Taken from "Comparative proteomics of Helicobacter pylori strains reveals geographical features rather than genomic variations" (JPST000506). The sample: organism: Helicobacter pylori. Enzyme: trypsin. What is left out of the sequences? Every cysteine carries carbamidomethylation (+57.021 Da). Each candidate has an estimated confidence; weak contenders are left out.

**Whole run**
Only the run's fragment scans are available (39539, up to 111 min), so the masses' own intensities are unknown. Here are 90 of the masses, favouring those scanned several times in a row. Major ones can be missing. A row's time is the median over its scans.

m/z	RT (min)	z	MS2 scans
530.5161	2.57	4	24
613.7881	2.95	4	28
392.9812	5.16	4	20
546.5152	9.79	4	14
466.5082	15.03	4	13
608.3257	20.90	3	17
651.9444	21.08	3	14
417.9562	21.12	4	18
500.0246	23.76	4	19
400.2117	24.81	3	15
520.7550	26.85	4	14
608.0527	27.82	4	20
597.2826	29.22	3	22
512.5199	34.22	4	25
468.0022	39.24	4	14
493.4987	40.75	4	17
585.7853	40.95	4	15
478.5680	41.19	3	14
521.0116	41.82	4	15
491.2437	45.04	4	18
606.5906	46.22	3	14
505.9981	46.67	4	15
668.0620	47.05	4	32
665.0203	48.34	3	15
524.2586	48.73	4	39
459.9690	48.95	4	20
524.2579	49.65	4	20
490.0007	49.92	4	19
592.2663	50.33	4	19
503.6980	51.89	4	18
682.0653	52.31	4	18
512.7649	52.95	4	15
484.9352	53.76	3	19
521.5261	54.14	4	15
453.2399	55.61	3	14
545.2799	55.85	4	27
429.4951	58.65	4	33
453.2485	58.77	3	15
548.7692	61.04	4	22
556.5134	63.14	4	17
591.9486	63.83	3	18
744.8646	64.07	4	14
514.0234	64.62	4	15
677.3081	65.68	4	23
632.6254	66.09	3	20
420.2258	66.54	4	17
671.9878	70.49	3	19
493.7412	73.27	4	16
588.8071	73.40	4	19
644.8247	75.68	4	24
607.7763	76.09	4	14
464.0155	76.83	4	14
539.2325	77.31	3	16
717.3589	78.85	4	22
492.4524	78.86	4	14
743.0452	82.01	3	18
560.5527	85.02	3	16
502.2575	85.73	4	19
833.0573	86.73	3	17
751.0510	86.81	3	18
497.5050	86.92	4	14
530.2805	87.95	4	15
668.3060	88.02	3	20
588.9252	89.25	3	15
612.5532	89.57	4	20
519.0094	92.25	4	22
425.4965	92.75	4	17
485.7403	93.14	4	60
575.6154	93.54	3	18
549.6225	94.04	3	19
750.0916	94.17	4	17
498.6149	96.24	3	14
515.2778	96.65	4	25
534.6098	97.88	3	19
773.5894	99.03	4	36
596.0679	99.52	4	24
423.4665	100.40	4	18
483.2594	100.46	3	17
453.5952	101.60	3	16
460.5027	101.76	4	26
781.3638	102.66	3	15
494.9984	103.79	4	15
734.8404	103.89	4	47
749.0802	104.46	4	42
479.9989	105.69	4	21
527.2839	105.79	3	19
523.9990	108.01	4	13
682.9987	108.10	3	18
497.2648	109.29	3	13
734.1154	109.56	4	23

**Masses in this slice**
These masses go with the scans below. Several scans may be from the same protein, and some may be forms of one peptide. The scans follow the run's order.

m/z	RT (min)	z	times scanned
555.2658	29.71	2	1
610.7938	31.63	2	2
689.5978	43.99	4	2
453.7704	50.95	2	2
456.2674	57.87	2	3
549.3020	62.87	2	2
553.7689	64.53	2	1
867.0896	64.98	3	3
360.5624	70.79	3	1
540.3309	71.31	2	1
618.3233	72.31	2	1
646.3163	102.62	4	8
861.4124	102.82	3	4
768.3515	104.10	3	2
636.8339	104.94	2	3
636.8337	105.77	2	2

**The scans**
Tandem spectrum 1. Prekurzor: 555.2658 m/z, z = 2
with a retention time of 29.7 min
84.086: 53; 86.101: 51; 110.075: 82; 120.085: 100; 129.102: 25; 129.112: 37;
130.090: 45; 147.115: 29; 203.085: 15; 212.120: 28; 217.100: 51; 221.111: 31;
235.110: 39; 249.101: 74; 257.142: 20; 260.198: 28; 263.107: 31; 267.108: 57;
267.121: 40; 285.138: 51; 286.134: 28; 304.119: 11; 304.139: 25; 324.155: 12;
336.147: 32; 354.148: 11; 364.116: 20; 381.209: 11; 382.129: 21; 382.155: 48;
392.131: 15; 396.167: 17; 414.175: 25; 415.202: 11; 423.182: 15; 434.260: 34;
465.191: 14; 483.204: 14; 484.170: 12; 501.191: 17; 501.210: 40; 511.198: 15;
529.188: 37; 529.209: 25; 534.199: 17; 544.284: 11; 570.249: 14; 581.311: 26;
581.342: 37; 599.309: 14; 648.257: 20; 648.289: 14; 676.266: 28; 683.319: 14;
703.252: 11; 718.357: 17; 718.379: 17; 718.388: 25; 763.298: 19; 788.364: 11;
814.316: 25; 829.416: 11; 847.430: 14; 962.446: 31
Peaks accounted for:
147.115,y1
260.198,y2
434.260,y4
581.342,y5
718.388,y6
847.430,y7
962.446,y8
263.107,b2
392.131,b3
529.209,b4
676.266,b5
763.298,b6
382.155,b6++
129.102,y1-H2O
130.090,y1-NH3
829.416,y7-H2O
415.202,y7-H2O++
511.198,b4-H2O
120.085,a1
235.110,a2
501.210,a4
382.129,DEH internal
396.167,EHF-H2O internal
414.175,EHF internal
Best hit: FDEHFSSLK
Probability: 0.99
From: M3 family oligoendopeptidase (HGK51_02270, A0ABD7CBI4)

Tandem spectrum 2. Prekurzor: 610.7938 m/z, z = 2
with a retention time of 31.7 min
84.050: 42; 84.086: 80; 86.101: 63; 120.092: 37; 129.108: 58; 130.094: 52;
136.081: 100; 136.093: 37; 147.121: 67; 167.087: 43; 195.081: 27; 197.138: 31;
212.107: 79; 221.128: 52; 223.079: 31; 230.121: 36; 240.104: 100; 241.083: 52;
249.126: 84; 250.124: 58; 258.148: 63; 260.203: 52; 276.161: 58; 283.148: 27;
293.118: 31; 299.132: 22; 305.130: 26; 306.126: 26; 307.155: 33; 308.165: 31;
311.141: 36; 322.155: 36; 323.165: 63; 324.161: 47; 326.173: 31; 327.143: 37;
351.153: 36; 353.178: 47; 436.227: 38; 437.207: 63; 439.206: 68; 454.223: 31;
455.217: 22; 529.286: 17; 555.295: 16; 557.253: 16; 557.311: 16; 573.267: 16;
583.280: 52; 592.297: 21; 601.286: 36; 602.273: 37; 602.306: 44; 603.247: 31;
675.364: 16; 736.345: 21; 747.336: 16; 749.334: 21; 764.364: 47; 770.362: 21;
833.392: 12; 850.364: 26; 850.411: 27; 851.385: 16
Peaks accounted for:
276.161,y2
439.206,y3
602.273,y4
749.334,y5
850.411,y6
258.148,y2-H2O
293.118,y4-NH3++
833.392,y6-NH3
240.104,b2-H2O
241.083,b2-NH3
353.178,b3-H2O
454.223,b4-H2O
455.217,b4-NH3
601.286,b5-H2O
764.364,b6-H2O
230.121,a2
Best hit: QEITFYYEK
Probability: 0.99
From: Cytochrome C oxidase subunit III (BB406_03485, A0AAE5U7K3)

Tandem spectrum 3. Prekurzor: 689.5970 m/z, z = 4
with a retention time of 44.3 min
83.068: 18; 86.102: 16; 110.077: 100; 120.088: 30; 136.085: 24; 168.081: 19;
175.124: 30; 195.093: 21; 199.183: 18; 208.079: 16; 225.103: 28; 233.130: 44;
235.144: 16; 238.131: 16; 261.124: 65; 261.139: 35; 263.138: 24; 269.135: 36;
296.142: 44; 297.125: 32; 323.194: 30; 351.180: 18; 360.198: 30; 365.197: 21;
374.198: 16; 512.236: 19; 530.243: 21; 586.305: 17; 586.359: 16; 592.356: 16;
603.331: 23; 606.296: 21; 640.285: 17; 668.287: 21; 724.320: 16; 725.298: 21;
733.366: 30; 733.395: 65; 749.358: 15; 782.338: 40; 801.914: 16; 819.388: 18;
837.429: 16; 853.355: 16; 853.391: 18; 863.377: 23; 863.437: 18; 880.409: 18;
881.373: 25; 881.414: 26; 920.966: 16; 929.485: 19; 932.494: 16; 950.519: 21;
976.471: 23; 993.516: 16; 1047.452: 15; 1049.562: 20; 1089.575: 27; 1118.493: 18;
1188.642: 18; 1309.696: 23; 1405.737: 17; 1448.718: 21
Peaks accounted for:
175.124,y1
603.331,y5
880.409,y7
993.516,y8
733.395,y12++
801.914,y13++
837.429,y14++
929.485,y16++
586.305,y5-NH3
749.358,y6-NH3
863.437,y7-NH3
976.471,y8-NH3
1089.575,y9-NH3
1188.642,y10-NH3
1448.718,y12-NH3
920.966,y16-NH3++
168.081,b2-H2O
225.103,b3-H2O
296.142,b4-H2O
297.125,b4-NH3
530.243,b6-H2O
668.287,b7-NH3
724.320,b8-H2O
725.298,b8-NH3
782.338,b9-NH3
881.373,b10-NH3
351.180,HGGV internal
586.359,PYVLL internal
Best hit: QGGAFSHGGVPSAHPYVLLNYTGNRR
Probability: 0.90
From: M3 family oligoendopeptidase (HGK51_02270, A0ABD7CBI4)

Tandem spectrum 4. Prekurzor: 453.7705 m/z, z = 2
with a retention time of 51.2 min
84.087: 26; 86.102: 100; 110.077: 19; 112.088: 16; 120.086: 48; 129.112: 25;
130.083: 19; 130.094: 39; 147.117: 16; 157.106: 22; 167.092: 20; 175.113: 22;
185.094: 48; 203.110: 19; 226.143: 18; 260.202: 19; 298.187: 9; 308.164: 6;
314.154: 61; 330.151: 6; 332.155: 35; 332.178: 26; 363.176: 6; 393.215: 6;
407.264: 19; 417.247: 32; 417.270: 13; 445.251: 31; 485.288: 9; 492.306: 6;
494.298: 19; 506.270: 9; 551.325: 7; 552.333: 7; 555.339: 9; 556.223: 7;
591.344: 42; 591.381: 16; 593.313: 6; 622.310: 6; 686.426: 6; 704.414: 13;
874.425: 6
Peaks accounted for:
147.117,y1
260.202,y2
407.264,y3
494.298,y4
591.344,y5
704.414,y6
203.110,b2
130.083,y1-NH3
686.426,y6-H2O
185.094,b2-H2O
298.187,b3-H2O
175.113,a2
445.251,p-NH3++
314.154,PSF-H2O internal
332.155,PSF internal
Best hit: TTIPSFLK
Probability: 0.95
From: a variant or close relative of Homoserine kinase (thrB, O25690)

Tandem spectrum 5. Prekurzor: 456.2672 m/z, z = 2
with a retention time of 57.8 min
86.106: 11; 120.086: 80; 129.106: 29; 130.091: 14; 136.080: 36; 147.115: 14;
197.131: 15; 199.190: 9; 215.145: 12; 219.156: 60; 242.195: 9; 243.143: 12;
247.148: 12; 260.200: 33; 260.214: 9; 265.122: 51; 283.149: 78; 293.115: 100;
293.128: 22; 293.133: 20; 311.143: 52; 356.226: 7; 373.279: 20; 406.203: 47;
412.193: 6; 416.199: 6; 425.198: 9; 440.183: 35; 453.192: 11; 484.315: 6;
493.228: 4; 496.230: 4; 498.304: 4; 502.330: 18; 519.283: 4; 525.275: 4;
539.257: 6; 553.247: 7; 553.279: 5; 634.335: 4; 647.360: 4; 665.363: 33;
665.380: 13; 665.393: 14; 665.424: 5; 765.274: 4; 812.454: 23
Peaks accounted for:
147.115,y1
260.200,y2
373.279,y3
502.330,y4
665.393,y5
812.454,y6
247.148,b2
539.257,b4
129.106,y1-H2O
130.091,y1-NH3
484.315,y4-H2O
634.335,b5-H2O
219.156,a2
356.226,EIL internal
406.203,YEI internal
440.183,FYE internal
519.283,YEIL internal
553.279,FYEI internal
136.080,Y immonium
Best hit: VFYEILK
Probability: 0.90
Close rivals: VFYELLK 0.10
Leucine and isoleucine cannot be told apart here.
From: Homoserine kinase (thrB, O25690)

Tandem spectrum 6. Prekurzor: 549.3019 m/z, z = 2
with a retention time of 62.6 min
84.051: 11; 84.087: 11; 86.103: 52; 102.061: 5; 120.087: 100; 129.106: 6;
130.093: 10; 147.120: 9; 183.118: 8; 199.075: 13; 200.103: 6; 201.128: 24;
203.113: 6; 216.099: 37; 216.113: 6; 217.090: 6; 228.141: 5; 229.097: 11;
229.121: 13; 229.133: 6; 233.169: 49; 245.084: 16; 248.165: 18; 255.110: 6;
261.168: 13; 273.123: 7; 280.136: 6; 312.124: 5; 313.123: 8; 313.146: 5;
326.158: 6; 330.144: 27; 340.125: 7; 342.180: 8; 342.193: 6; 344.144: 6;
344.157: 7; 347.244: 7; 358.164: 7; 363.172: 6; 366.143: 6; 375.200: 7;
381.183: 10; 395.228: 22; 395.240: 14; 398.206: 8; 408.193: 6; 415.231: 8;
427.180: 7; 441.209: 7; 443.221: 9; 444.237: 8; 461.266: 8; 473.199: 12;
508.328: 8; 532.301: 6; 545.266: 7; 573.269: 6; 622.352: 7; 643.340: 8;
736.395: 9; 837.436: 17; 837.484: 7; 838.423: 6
Peaks accounted for:
248.165,y2
395.228,y3
508.328,y4
622.352,y5
736.395,y6
837.436,y7
261.168,b2
573.269,b5-NH3
233.169,a2
Best hit: FLTNNIFTK
Probability: 0.99
From: Homoserine kinase (thrB, O25690)

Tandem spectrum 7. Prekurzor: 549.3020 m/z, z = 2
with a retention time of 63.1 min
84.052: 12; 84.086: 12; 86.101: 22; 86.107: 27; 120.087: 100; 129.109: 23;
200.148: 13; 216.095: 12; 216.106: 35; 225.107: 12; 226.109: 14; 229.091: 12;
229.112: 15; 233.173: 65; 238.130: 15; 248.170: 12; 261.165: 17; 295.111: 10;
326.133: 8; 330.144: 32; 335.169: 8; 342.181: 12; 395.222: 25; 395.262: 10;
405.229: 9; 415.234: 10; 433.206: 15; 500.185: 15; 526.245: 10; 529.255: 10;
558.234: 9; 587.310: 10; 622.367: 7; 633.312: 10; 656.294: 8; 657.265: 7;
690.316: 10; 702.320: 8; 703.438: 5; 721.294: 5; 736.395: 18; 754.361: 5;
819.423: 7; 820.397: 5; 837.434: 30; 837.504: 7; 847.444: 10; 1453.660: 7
The same precursor as scan 6 and at about the same time. The peaks in common include that scan's b2, y2, y3, y5, y6 and y7.
Peaks accounted for:
248.170,y2
395.222,y3
622.367,y5
736.395,y6
837.434,y7
261.165,b2
819.423,y7-H2O
820.397,y7-NH3
233.173,a2
330.144,TNN internal
342.181,NNI internal
Best hit: FLTNNIFTK
Probability: 0.99
From: Homoserine kinase (thrB, O25690)

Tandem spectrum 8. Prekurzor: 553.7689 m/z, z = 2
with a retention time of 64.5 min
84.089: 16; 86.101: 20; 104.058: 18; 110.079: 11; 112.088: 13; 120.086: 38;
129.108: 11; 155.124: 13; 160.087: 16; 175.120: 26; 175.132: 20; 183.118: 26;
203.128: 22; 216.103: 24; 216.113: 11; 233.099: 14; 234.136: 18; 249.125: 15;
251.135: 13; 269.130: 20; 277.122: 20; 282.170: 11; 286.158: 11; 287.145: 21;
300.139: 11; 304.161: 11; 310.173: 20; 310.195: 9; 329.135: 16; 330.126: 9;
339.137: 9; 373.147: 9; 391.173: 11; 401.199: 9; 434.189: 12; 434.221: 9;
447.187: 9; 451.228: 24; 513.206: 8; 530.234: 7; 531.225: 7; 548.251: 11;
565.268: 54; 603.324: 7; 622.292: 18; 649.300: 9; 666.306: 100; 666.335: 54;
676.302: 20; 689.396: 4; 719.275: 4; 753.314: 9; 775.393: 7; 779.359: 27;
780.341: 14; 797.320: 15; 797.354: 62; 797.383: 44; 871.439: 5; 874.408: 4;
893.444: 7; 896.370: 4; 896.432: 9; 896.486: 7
Peaks accounted for:
175.120,y1
304.161,y2
451.228,y3
565.268,y4
666.335,y5
797.354,y6
896.432,y7
310.173,b3
286.158,y2-H2O
287.145,y2-NH3
434.189,y3-NH3
548.251,y4-NH3
649.300,y5-NH3
779.359,y6-H2O
780.341,y6-NH3
183.118,a2
112.088,R-NH3 immonium
Best hit: (-17.03)-QVVMTNFER
Probability: 0.99
From: M3 family oligoendopeptidase (HGK51_02270, A0ABD7CBI4)

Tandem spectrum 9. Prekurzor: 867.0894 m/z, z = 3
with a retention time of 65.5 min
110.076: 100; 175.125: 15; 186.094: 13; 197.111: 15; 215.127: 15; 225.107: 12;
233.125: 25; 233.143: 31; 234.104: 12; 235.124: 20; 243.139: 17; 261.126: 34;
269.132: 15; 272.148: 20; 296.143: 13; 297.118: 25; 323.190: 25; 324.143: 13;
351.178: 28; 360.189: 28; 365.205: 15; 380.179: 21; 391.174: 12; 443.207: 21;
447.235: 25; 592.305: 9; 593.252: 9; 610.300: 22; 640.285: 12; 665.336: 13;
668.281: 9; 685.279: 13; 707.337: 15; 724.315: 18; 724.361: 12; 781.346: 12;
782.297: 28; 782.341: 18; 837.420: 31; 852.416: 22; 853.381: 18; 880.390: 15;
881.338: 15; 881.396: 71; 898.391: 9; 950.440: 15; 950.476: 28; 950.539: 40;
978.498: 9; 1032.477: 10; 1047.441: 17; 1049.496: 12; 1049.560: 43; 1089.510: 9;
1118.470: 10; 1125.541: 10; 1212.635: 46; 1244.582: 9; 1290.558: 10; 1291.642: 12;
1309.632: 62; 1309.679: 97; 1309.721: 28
Peaks accounted for:
175.125,y1
447.235,y4
610.300,y5
724.315,y6
837.420,y7
950.476,y8
1049.560,y9
1212.635,y10
1309.679,y11
186.094,b2
685.279,b7
898.391,b10
1290.558,b14
592.305,y5-H2O
593.252,y5-NH3
707.337,y6-NH3
1291.642,y11-H2O
225.107,b3-H2O
296.143,b4-H2O
297.118,b4-NH3
443.207,b5-H2O
668.281,b7-NH3
781.346,b9-H2O
782.341,b9-NH3
391.174,b9-H2O++
880.390,b10-H2O
881.396,b10-NH3
351.178,HGGV internal
360.189,PYV internal
Best hit: QGGAFSHGGVPSAHPYVLLNYTGNR
Probability: 0.99
From: M3 family oligoendopeptidase (HGK51_02270, A0ABD7CBI4)

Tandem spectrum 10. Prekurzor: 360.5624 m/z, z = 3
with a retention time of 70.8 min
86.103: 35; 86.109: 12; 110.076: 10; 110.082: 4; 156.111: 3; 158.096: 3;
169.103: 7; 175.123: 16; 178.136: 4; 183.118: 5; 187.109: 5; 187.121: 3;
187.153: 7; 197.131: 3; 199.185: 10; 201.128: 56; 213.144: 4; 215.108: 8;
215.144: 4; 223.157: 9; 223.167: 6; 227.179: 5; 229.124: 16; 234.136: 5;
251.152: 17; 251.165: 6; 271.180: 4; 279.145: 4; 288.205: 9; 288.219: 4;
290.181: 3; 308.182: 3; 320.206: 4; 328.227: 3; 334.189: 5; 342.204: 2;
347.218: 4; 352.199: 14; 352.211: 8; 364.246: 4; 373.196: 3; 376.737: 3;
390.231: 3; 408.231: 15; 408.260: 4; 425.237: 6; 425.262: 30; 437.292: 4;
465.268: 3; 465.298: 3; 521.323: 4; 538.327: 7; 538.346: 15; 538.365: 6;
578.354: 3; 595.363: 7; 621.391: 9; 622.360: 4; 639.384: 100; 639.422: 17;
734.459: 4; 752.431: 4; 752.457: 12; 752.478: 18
Peaks accounted for:
175.123,y1
288.205,y2
425.262,y3
538.346,y4
639.384,y5
320.206,y5++
752.478,y6
376.737,y6++
215.108,b2
158.096,y1-NH3
271.180,y2-NH3
408.231,y3-NH3
521.323,y4-NH3
621.391,y5-H2O
622.360,y5-NH3
734.459,y6-H2O
187.109,a2
199.185,LI-CO internal
223.157,IH-CO internal
227.179,LI internal
251.152,IH internal
328.227,LIT internal
334.189,TIH-H2O internal
342.204,DLI internal
352.199,TIH internal
Best hit: VDLITIHLR
Probability: 0.99
From: Pyridoxine 5'-phosphate synthase (pdxJ, A0A6F8EW83)

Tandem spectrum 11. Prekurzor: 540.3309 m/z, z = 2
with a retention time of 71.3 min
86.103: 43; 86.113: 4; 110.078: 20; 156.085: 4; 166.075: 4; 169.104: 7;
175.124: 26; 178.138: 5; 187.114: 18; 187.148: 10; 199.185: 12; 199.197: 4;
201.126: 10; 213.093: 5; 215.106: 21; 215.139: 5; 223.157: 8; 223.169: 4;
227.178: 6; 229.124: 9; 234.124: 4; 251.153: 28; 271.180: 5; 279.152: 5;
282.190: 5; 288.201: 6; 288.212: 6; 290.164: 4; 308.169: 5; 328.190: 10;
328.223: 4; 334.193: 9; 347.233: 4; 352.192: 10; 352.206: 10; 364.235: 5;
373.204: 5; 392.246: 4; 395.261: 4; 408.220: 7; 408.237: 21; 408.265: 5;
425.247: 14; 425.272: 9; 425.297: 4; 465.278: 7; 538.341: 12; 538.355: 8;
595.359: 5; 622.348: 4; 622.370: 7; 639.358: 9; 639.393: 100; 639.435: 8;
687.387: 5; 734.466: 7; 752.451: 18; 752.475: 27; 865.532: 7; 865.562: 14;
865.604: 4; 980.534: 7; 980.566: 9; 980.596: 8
The same neutral mass as scan 10, at another charge. Shared peaks include that scan's b2, y1, y2, y3, y4, y5 and y6.
Peaks accounted for:
175.124,y1
288.201,y2
425.272,y3
538.341,y4
639.393,y5
752.475,y6
865.562,y7
980.596,y8
215.106,b2
328.190,b3
271.180,y2-NH3
408.237,y3-NH3
622.370,y5-NH3
734.466,y6-H2O
187.114,a2
187.148,IT-CO internal
199.185,LI-CO internal
215.139,IT internal
223.157,IH-CO internal
227.178,LI internal
251.153,IH internal
328.223,LIT internal
364.235,IHL internal
465.278,ITIH internal
Best hit: VDLITIHLR
Probability: 0.99
From: Pyridoxine 5'-phosphate synthase (pdxJ, A0A6F8EW83)

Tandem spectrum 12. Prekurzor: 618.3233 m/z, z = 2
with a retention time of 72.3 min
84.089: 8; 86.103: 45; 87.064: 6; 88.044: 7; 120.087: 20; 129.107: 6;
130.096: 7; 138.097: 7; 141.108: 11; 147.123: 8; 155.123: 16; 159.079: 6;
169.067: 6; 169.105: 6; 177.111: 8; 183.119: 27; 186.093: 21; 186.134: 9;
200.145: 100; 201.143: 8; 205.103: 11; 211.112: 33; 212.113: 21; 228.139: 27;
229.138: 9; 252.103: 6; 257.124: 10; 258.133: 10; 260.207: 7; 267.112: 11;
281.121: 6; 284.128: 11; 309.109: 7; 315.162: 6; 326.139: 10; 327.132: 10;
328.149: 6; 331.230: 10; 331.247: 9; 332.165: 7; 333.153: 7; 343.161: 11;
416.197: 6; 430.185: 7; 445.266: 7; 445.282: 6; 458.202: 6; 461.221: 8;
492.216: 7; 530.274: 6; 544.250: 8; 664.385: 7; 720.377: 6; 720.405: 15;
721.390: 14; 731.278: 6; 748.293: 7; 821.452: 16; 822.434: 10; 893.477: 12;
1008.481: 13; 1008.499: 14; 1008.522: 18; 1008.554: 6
Peaks accounted for:
331.230,y3
445.282,y4
720.405,y7
821.452,y8
228.139,b2
343.161,b3
211.112,b2-NH3
326.139,b3-NH3
200.145,a2
315.162,a3
257.124,ANA internal
333.153,FAN internal
229.138,b2 iso1
Best hit: NLDATGFANALK selected as M+1
Probability: 0.85
From: M3 family oligoendopeptidase (HGK51_02270, A0ABD7CBI4)

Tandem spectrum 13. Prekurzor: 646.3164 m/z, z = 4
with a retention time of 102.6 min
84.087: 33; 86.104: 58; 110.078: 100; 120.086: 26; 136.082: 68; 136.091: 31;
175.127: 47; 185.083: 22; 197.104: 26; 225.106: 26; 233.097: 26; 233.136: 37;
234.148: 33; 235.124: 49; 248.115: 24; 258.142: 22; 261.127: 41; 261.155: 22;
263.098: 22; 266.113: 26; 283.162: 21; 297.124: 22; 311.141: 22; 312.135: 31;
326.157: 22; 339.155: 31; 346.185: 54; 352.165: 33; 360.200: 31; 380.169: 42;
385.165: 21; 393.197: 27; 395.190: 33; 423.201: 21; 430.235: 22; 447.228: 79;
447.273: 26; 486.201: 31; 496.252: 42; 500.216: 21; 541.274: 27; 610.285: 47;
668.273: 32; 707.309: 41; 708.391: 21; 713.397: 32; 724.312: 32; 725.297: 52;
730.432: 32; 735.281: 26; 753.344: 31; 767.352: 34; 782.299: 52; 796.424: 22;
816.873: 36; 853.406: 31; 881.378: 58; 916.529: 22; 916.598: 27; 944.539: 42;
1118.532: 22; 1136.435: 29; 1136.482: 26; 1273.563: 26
Compared with scan 9, this peptide measures about 17.01 Da lighter. Shared peaks include that scan's y4, y5 and y6. Shifted by that mass: that scan's b7 to 668.273, b10 to 881.378, b14 to 1273.563.
Peaks accounted for:
346.185,y3
447.228,y4
610.285,y5
724.312,y6
297.124,b4
668.273,b7
725.297,b8
782.299,b9
881.378,b10
1136.482,b13
1273.563,b14
767.352,b16++
816.873,b17++
707.309,b8-H2O
1118.532,b13-H2O
Best hit: (-17.03)-QGGAFSHGGVPSAHPYVLLNYTGNR
Probability: 0.99
From: M3 family oligoendopeptidase (HGK51_02270, A0ABD7CBI4)

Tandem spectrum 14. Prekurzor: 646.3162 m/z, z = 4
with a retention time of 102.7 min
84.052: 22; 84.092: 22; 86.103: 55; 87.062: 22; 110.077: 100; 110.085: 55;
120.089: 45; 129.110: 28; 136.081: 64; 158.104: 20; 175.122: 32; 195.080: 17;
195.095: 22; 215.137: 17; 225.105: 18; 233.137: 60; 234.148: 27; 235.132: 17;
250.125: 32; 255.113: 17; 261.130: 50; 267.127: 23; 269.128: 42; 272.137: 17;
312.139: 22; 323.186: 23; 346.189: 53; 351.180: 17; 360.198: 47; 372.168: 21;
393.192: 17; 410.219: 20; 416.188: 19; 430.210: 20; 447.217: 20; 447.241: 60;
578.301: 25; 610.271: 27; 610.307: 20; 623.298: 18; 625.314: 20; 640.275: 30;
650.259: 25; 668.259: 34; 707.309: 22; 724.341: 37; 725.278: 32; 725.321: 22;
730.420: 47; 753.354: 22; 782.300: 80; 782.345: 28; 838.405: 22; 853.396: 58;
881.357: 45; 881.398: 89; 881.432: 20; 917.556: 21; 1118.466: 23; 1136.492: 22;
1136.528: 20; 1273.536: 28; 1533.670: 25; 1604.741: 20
Same precursor as scan 13 and at about the same time. The peaks in common include that scan's b7, b9, b10, b14 and y3.
Peaks accounted for:
175.122,y1
346.189,y3
447.241,y4
610.307,y5
724.341,y6
668.259,b7
725.321,b8
782.300,b9
881.398,b10
1136.528,b13
1273.536,b14
1533.670,b16
272.137,y2-NH3
430.210,y4-NH3
410.219,y7-H2O++
650.259,b7-H2O
707.309,b8-H2O
1118.466,b13-H2O
853.396,a10
351.180,HGGV internal
360.198,PYV internal
372.168,FSH internal
393.192,PSAH internal
Best hit: (-17.03)-QGGAFSHGGVPSAHPYVLLNYTGNR
Probability: 0.99
From: M3 family oligoendopeptidase (HGK51_02270, A0ABD7CBI4)

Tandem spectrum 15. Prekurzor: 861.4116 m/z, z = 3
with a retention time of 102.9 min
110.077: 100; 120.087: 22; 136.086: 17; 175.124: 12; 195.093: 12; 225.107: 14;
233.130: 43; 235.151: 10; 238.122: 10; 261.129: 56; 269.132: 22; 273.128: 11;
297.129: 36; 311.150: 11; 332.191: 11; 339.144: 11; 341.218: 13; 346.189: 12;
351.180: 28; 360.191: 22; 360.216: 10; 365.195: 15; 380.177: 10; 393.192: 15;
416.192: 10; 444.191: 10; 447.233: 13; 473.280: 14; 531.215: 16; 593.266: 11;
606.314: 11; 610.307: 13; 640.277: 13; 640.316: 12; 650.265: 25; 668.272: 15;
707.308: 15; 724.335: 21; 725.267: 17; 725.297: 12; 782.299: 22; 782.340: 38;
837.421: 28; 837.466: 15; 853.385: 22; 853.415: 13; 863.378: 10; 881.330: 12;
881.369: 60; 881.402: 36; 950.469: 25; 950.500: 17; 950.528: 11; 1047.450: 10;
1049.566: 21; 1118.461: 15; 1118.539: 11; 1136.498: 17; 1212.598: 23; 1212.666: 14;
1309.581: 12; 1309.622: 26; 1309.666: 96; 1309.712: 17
Same neutral mass as scan 14, at another charge and at about the same time. The peaks in common include that scan's b7, b10, y1, y3, y4, y5 and y6.
Peaks accounted for:
175.124,y1
346.189,y3
447.233,y4
610.307,y5
724.335,y6
837.421,y7
950.500,y8
1049.566,y9
1212.666,y10
1309.712,y11
297.129,b4
444.191,b5
531.215,b6
668.272,b7
725.297,b8
782.340,b9
881.402,b10
1136.498,b13
593.266,y5-NH3
650.265,b7-H2O
707.308,b8-H2O
863.378,b10-H2O
1047.450,b12-H2O
1118.539,b13-H2O
416.192,a5
339.144,SHGG internal
341.218,LLN internal
351.180,HGGV internal
360.191,PYV internal
393.192,PSAH internal
473.280,PYVL internal
Best hit: (-17.03)-QGGAFSHGGVPSAHPYVLLNYTGNR
Probability: 0.99
From: M3 family oligoendopeptidase (HGK51_02270, A0ABD7CBI4)

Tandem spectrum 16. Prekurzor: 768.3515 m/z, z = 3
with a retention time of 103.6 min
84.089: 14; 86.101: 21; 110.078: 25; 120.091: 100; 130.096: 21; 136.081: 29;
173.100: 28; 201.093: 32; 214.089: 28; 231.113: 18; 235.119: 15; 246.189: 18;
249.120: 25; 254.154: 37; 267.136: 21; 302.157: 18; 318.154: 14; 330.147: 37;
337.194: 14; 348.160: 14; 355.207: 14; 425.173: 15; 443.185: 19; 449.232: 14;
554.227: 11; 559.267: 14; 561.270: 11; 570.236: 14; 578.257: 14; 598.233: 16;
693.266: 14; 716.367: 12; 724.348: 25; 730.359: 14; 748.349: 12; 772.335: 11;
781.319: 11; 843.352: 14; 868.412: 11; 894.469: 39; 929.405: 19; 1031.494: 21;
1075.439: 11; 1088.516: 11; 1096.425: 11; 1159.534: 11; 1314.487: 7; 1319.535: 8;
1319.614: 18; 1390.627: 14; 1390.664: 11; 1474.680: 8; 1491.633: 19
Peaks accounted for:
246.189,y2
724.348,y6
894.469,y8
1031.494,y9
1088.516,y10
1319.614,y12
1390.664,y13
201.093,b2
348.160,b3
1474.680,y14-NH3
330.147,b3-H2O
578.257,b5-CH4SO
781.319,b15-H2O++
Best hit: EAFFM(+15.99)GITACAGHGLNYSNVK
Probability: 0.90
From: Pyridoxine 5'-phosphate synthase (pdxJ, A0A6F8EW83)

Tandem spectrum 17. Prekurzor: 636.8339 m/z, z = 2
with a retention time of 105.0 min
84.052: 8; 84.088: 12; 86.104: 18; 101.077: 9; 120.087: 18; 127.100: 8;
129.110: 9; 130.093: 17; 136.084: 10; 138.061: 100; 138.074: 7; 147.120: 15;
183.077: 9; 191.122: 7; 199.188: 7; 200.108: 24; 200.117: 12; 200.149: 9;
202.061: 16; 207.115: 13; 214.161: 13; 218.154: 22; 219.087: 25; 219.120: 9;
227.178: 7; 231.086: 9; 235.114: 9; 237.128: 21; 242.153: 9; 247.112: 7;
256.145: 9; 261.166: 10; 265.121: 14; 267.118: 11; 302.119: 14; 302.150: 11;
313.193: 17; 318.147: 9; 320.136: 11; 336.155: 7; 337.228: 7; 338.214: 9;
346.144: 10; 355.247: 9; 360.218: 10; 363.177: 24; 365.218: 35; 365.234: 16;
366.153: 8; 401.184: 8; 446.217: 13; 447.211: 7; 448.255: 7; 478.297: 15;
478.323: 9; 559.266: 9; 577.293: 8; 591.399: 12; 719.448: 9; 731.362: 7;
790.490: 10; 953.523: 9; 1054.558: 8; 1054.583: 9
Peaks accounted for:
218.154,y2
365.218,y3
478.297,y4
591.399,y5
719.448,y6
360.218,y6++
790.490,y7
953.523,y8
1054.583,y9
219.087,b2
320.136,b3
302.119,b3-H2O
313.193,AQL internal
318.147,TYA-H2O internal
336.155,TYA internal
Best hit: AM(+15.99)TYAQLLFAK
Probability: 0.99
From: M3 family oligoendopeptidase (HGK51_02270, A0ABD7CBI4)

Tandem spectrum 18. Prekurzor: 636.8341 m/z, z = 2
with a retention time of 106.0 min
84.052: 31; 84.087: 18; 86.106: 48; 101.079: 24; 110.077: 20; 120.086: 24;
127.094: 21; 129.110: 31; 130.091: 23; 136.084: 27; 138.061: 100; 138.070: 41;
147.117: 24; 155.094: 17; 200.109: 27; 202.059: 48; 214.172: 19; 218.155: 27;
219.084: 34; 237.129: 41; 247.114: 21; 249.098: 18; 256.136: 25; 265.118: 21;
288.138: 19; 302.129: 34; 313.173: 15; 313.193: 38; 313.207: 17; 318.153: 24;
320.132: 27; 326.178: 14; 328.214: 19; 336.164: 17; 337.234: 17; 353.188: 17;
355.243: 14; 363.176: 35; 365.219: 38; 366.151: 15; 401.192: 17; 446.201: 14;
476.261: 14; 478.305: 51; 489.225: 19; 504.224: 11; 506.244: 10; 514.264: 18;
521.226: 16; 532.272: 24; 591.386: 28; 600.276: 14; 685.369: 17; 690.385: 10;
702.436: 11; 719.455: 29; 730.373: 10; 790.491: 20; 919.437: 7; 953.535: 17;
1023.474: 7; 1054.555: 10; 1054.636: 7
Same precursor as scan 17. Shared peaks include scan 17's b3, y2, y3, y4, y5, y6, y7 and y8.
Peaks accounted for:
147.117,y1
218.155,y2
365.219,y3
478.305,y4
591.386,y5
719.455,y6
790.491,y7
953.535,y8
1054.555,y9
219.084,b2
320.132,b3
130.091,y1-NH3
702.436,y6-NH3
256.136,b3-CH4SO
302.129,b3-H2O
313.193,AQL internal
318.153,TYA-H2O internal
336.164,TYA internal
355.243,QLL internal
363.176,YAQ internal
476.261,YAQL internal
Best hit: AM(+15.99)TYAQLLFAK
Probability: 0.99
From: M3 family oligoendopeptidase (HGK51_02270, A0ABD7CBI4)

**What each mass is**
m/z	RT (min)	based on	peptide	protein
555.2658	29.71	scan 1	FDEHFSSLK	M3 family oligoendopeptidase (A0ABD7CBI4)
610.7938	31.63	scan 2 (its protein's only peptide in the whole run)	QEITFYYEK	Cytochrome C oxidase subunit III (A0AAE5U7K3) (rests on one peptide)
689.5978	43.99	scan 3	QGGAFSHGGVPSAHPYVLLNYTGNRR	M3 family oligoendopeptidase (A0ABD7CBI4)
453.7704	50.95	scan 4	TTIPSFLK	a variant or close relative of thrB
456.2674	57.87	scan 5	VFYEILK	thrB
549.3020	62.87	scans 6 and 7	FLTNNIFTK	thrB
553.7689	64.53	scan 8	(-17.03)-QVVMTNFER	M3 family oligoendopeptidase (A0ABD7CBI4)
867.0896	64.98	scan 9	QGGAFSHGGVPSAHPYVLLNYTGNR	M3 family oligoendopeptidase (A0ABD7CBI4)
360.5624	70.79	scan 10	VDLITIHLR	pdxJ
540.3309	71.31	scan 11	VDLITIHLR	pdxJ
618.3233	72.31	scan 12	NLDATGFANALK selected as M+1	M3 family oligoendopeptidase (A0ABD7CBI4)
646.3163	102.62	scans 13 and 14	(-17.03)-QGGAFSHGGVPSAHPYVLLNYTGNR	M3 family oligoendopeptidase (A0ABD7CBI4)
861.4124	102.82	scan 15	(-17.03)-QGGAFSHGGVPSAHPYVLLNYTGNR	M3 family oligoendopeptidase (A0ABD7CBI4)
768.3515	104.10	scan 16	EAFFM(+15.99)GITACAGHGLNYSNVK	pdxJ
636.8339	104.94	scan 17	AM(+15.99)TYAQLLFAK	M3 family oligoendopeptidase (A0ABD7CBI4)
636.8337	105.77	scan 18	AM(+15.99)TYAQLLFAK	M3 family oligoendopeptidase (A0ABD7CBI4)

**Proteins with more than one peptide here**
- Scans 1, 3, 8, 9, 12, 13, 14, 15, 17 and 18: 6 peptides of M3 family oligoendopeptidase (HGK51_02270, A0ABD7CBI4). These scans cover residues 42-53, 65-75, 160-168, 336-361 and 436-444 of its 578 residues.
- Scans 4, 5, 6 and 7: 3 peptides of Homoserine kinase (thrB, O25690) or of its close relatives.
- Scans 10, 11 and 16: 2 peptides of Pyridoxine 5'-phosphate synthase (pdxJ, A0A6F8EW83). These scans cover residues 37-45 and 203-223 of its 262 residues.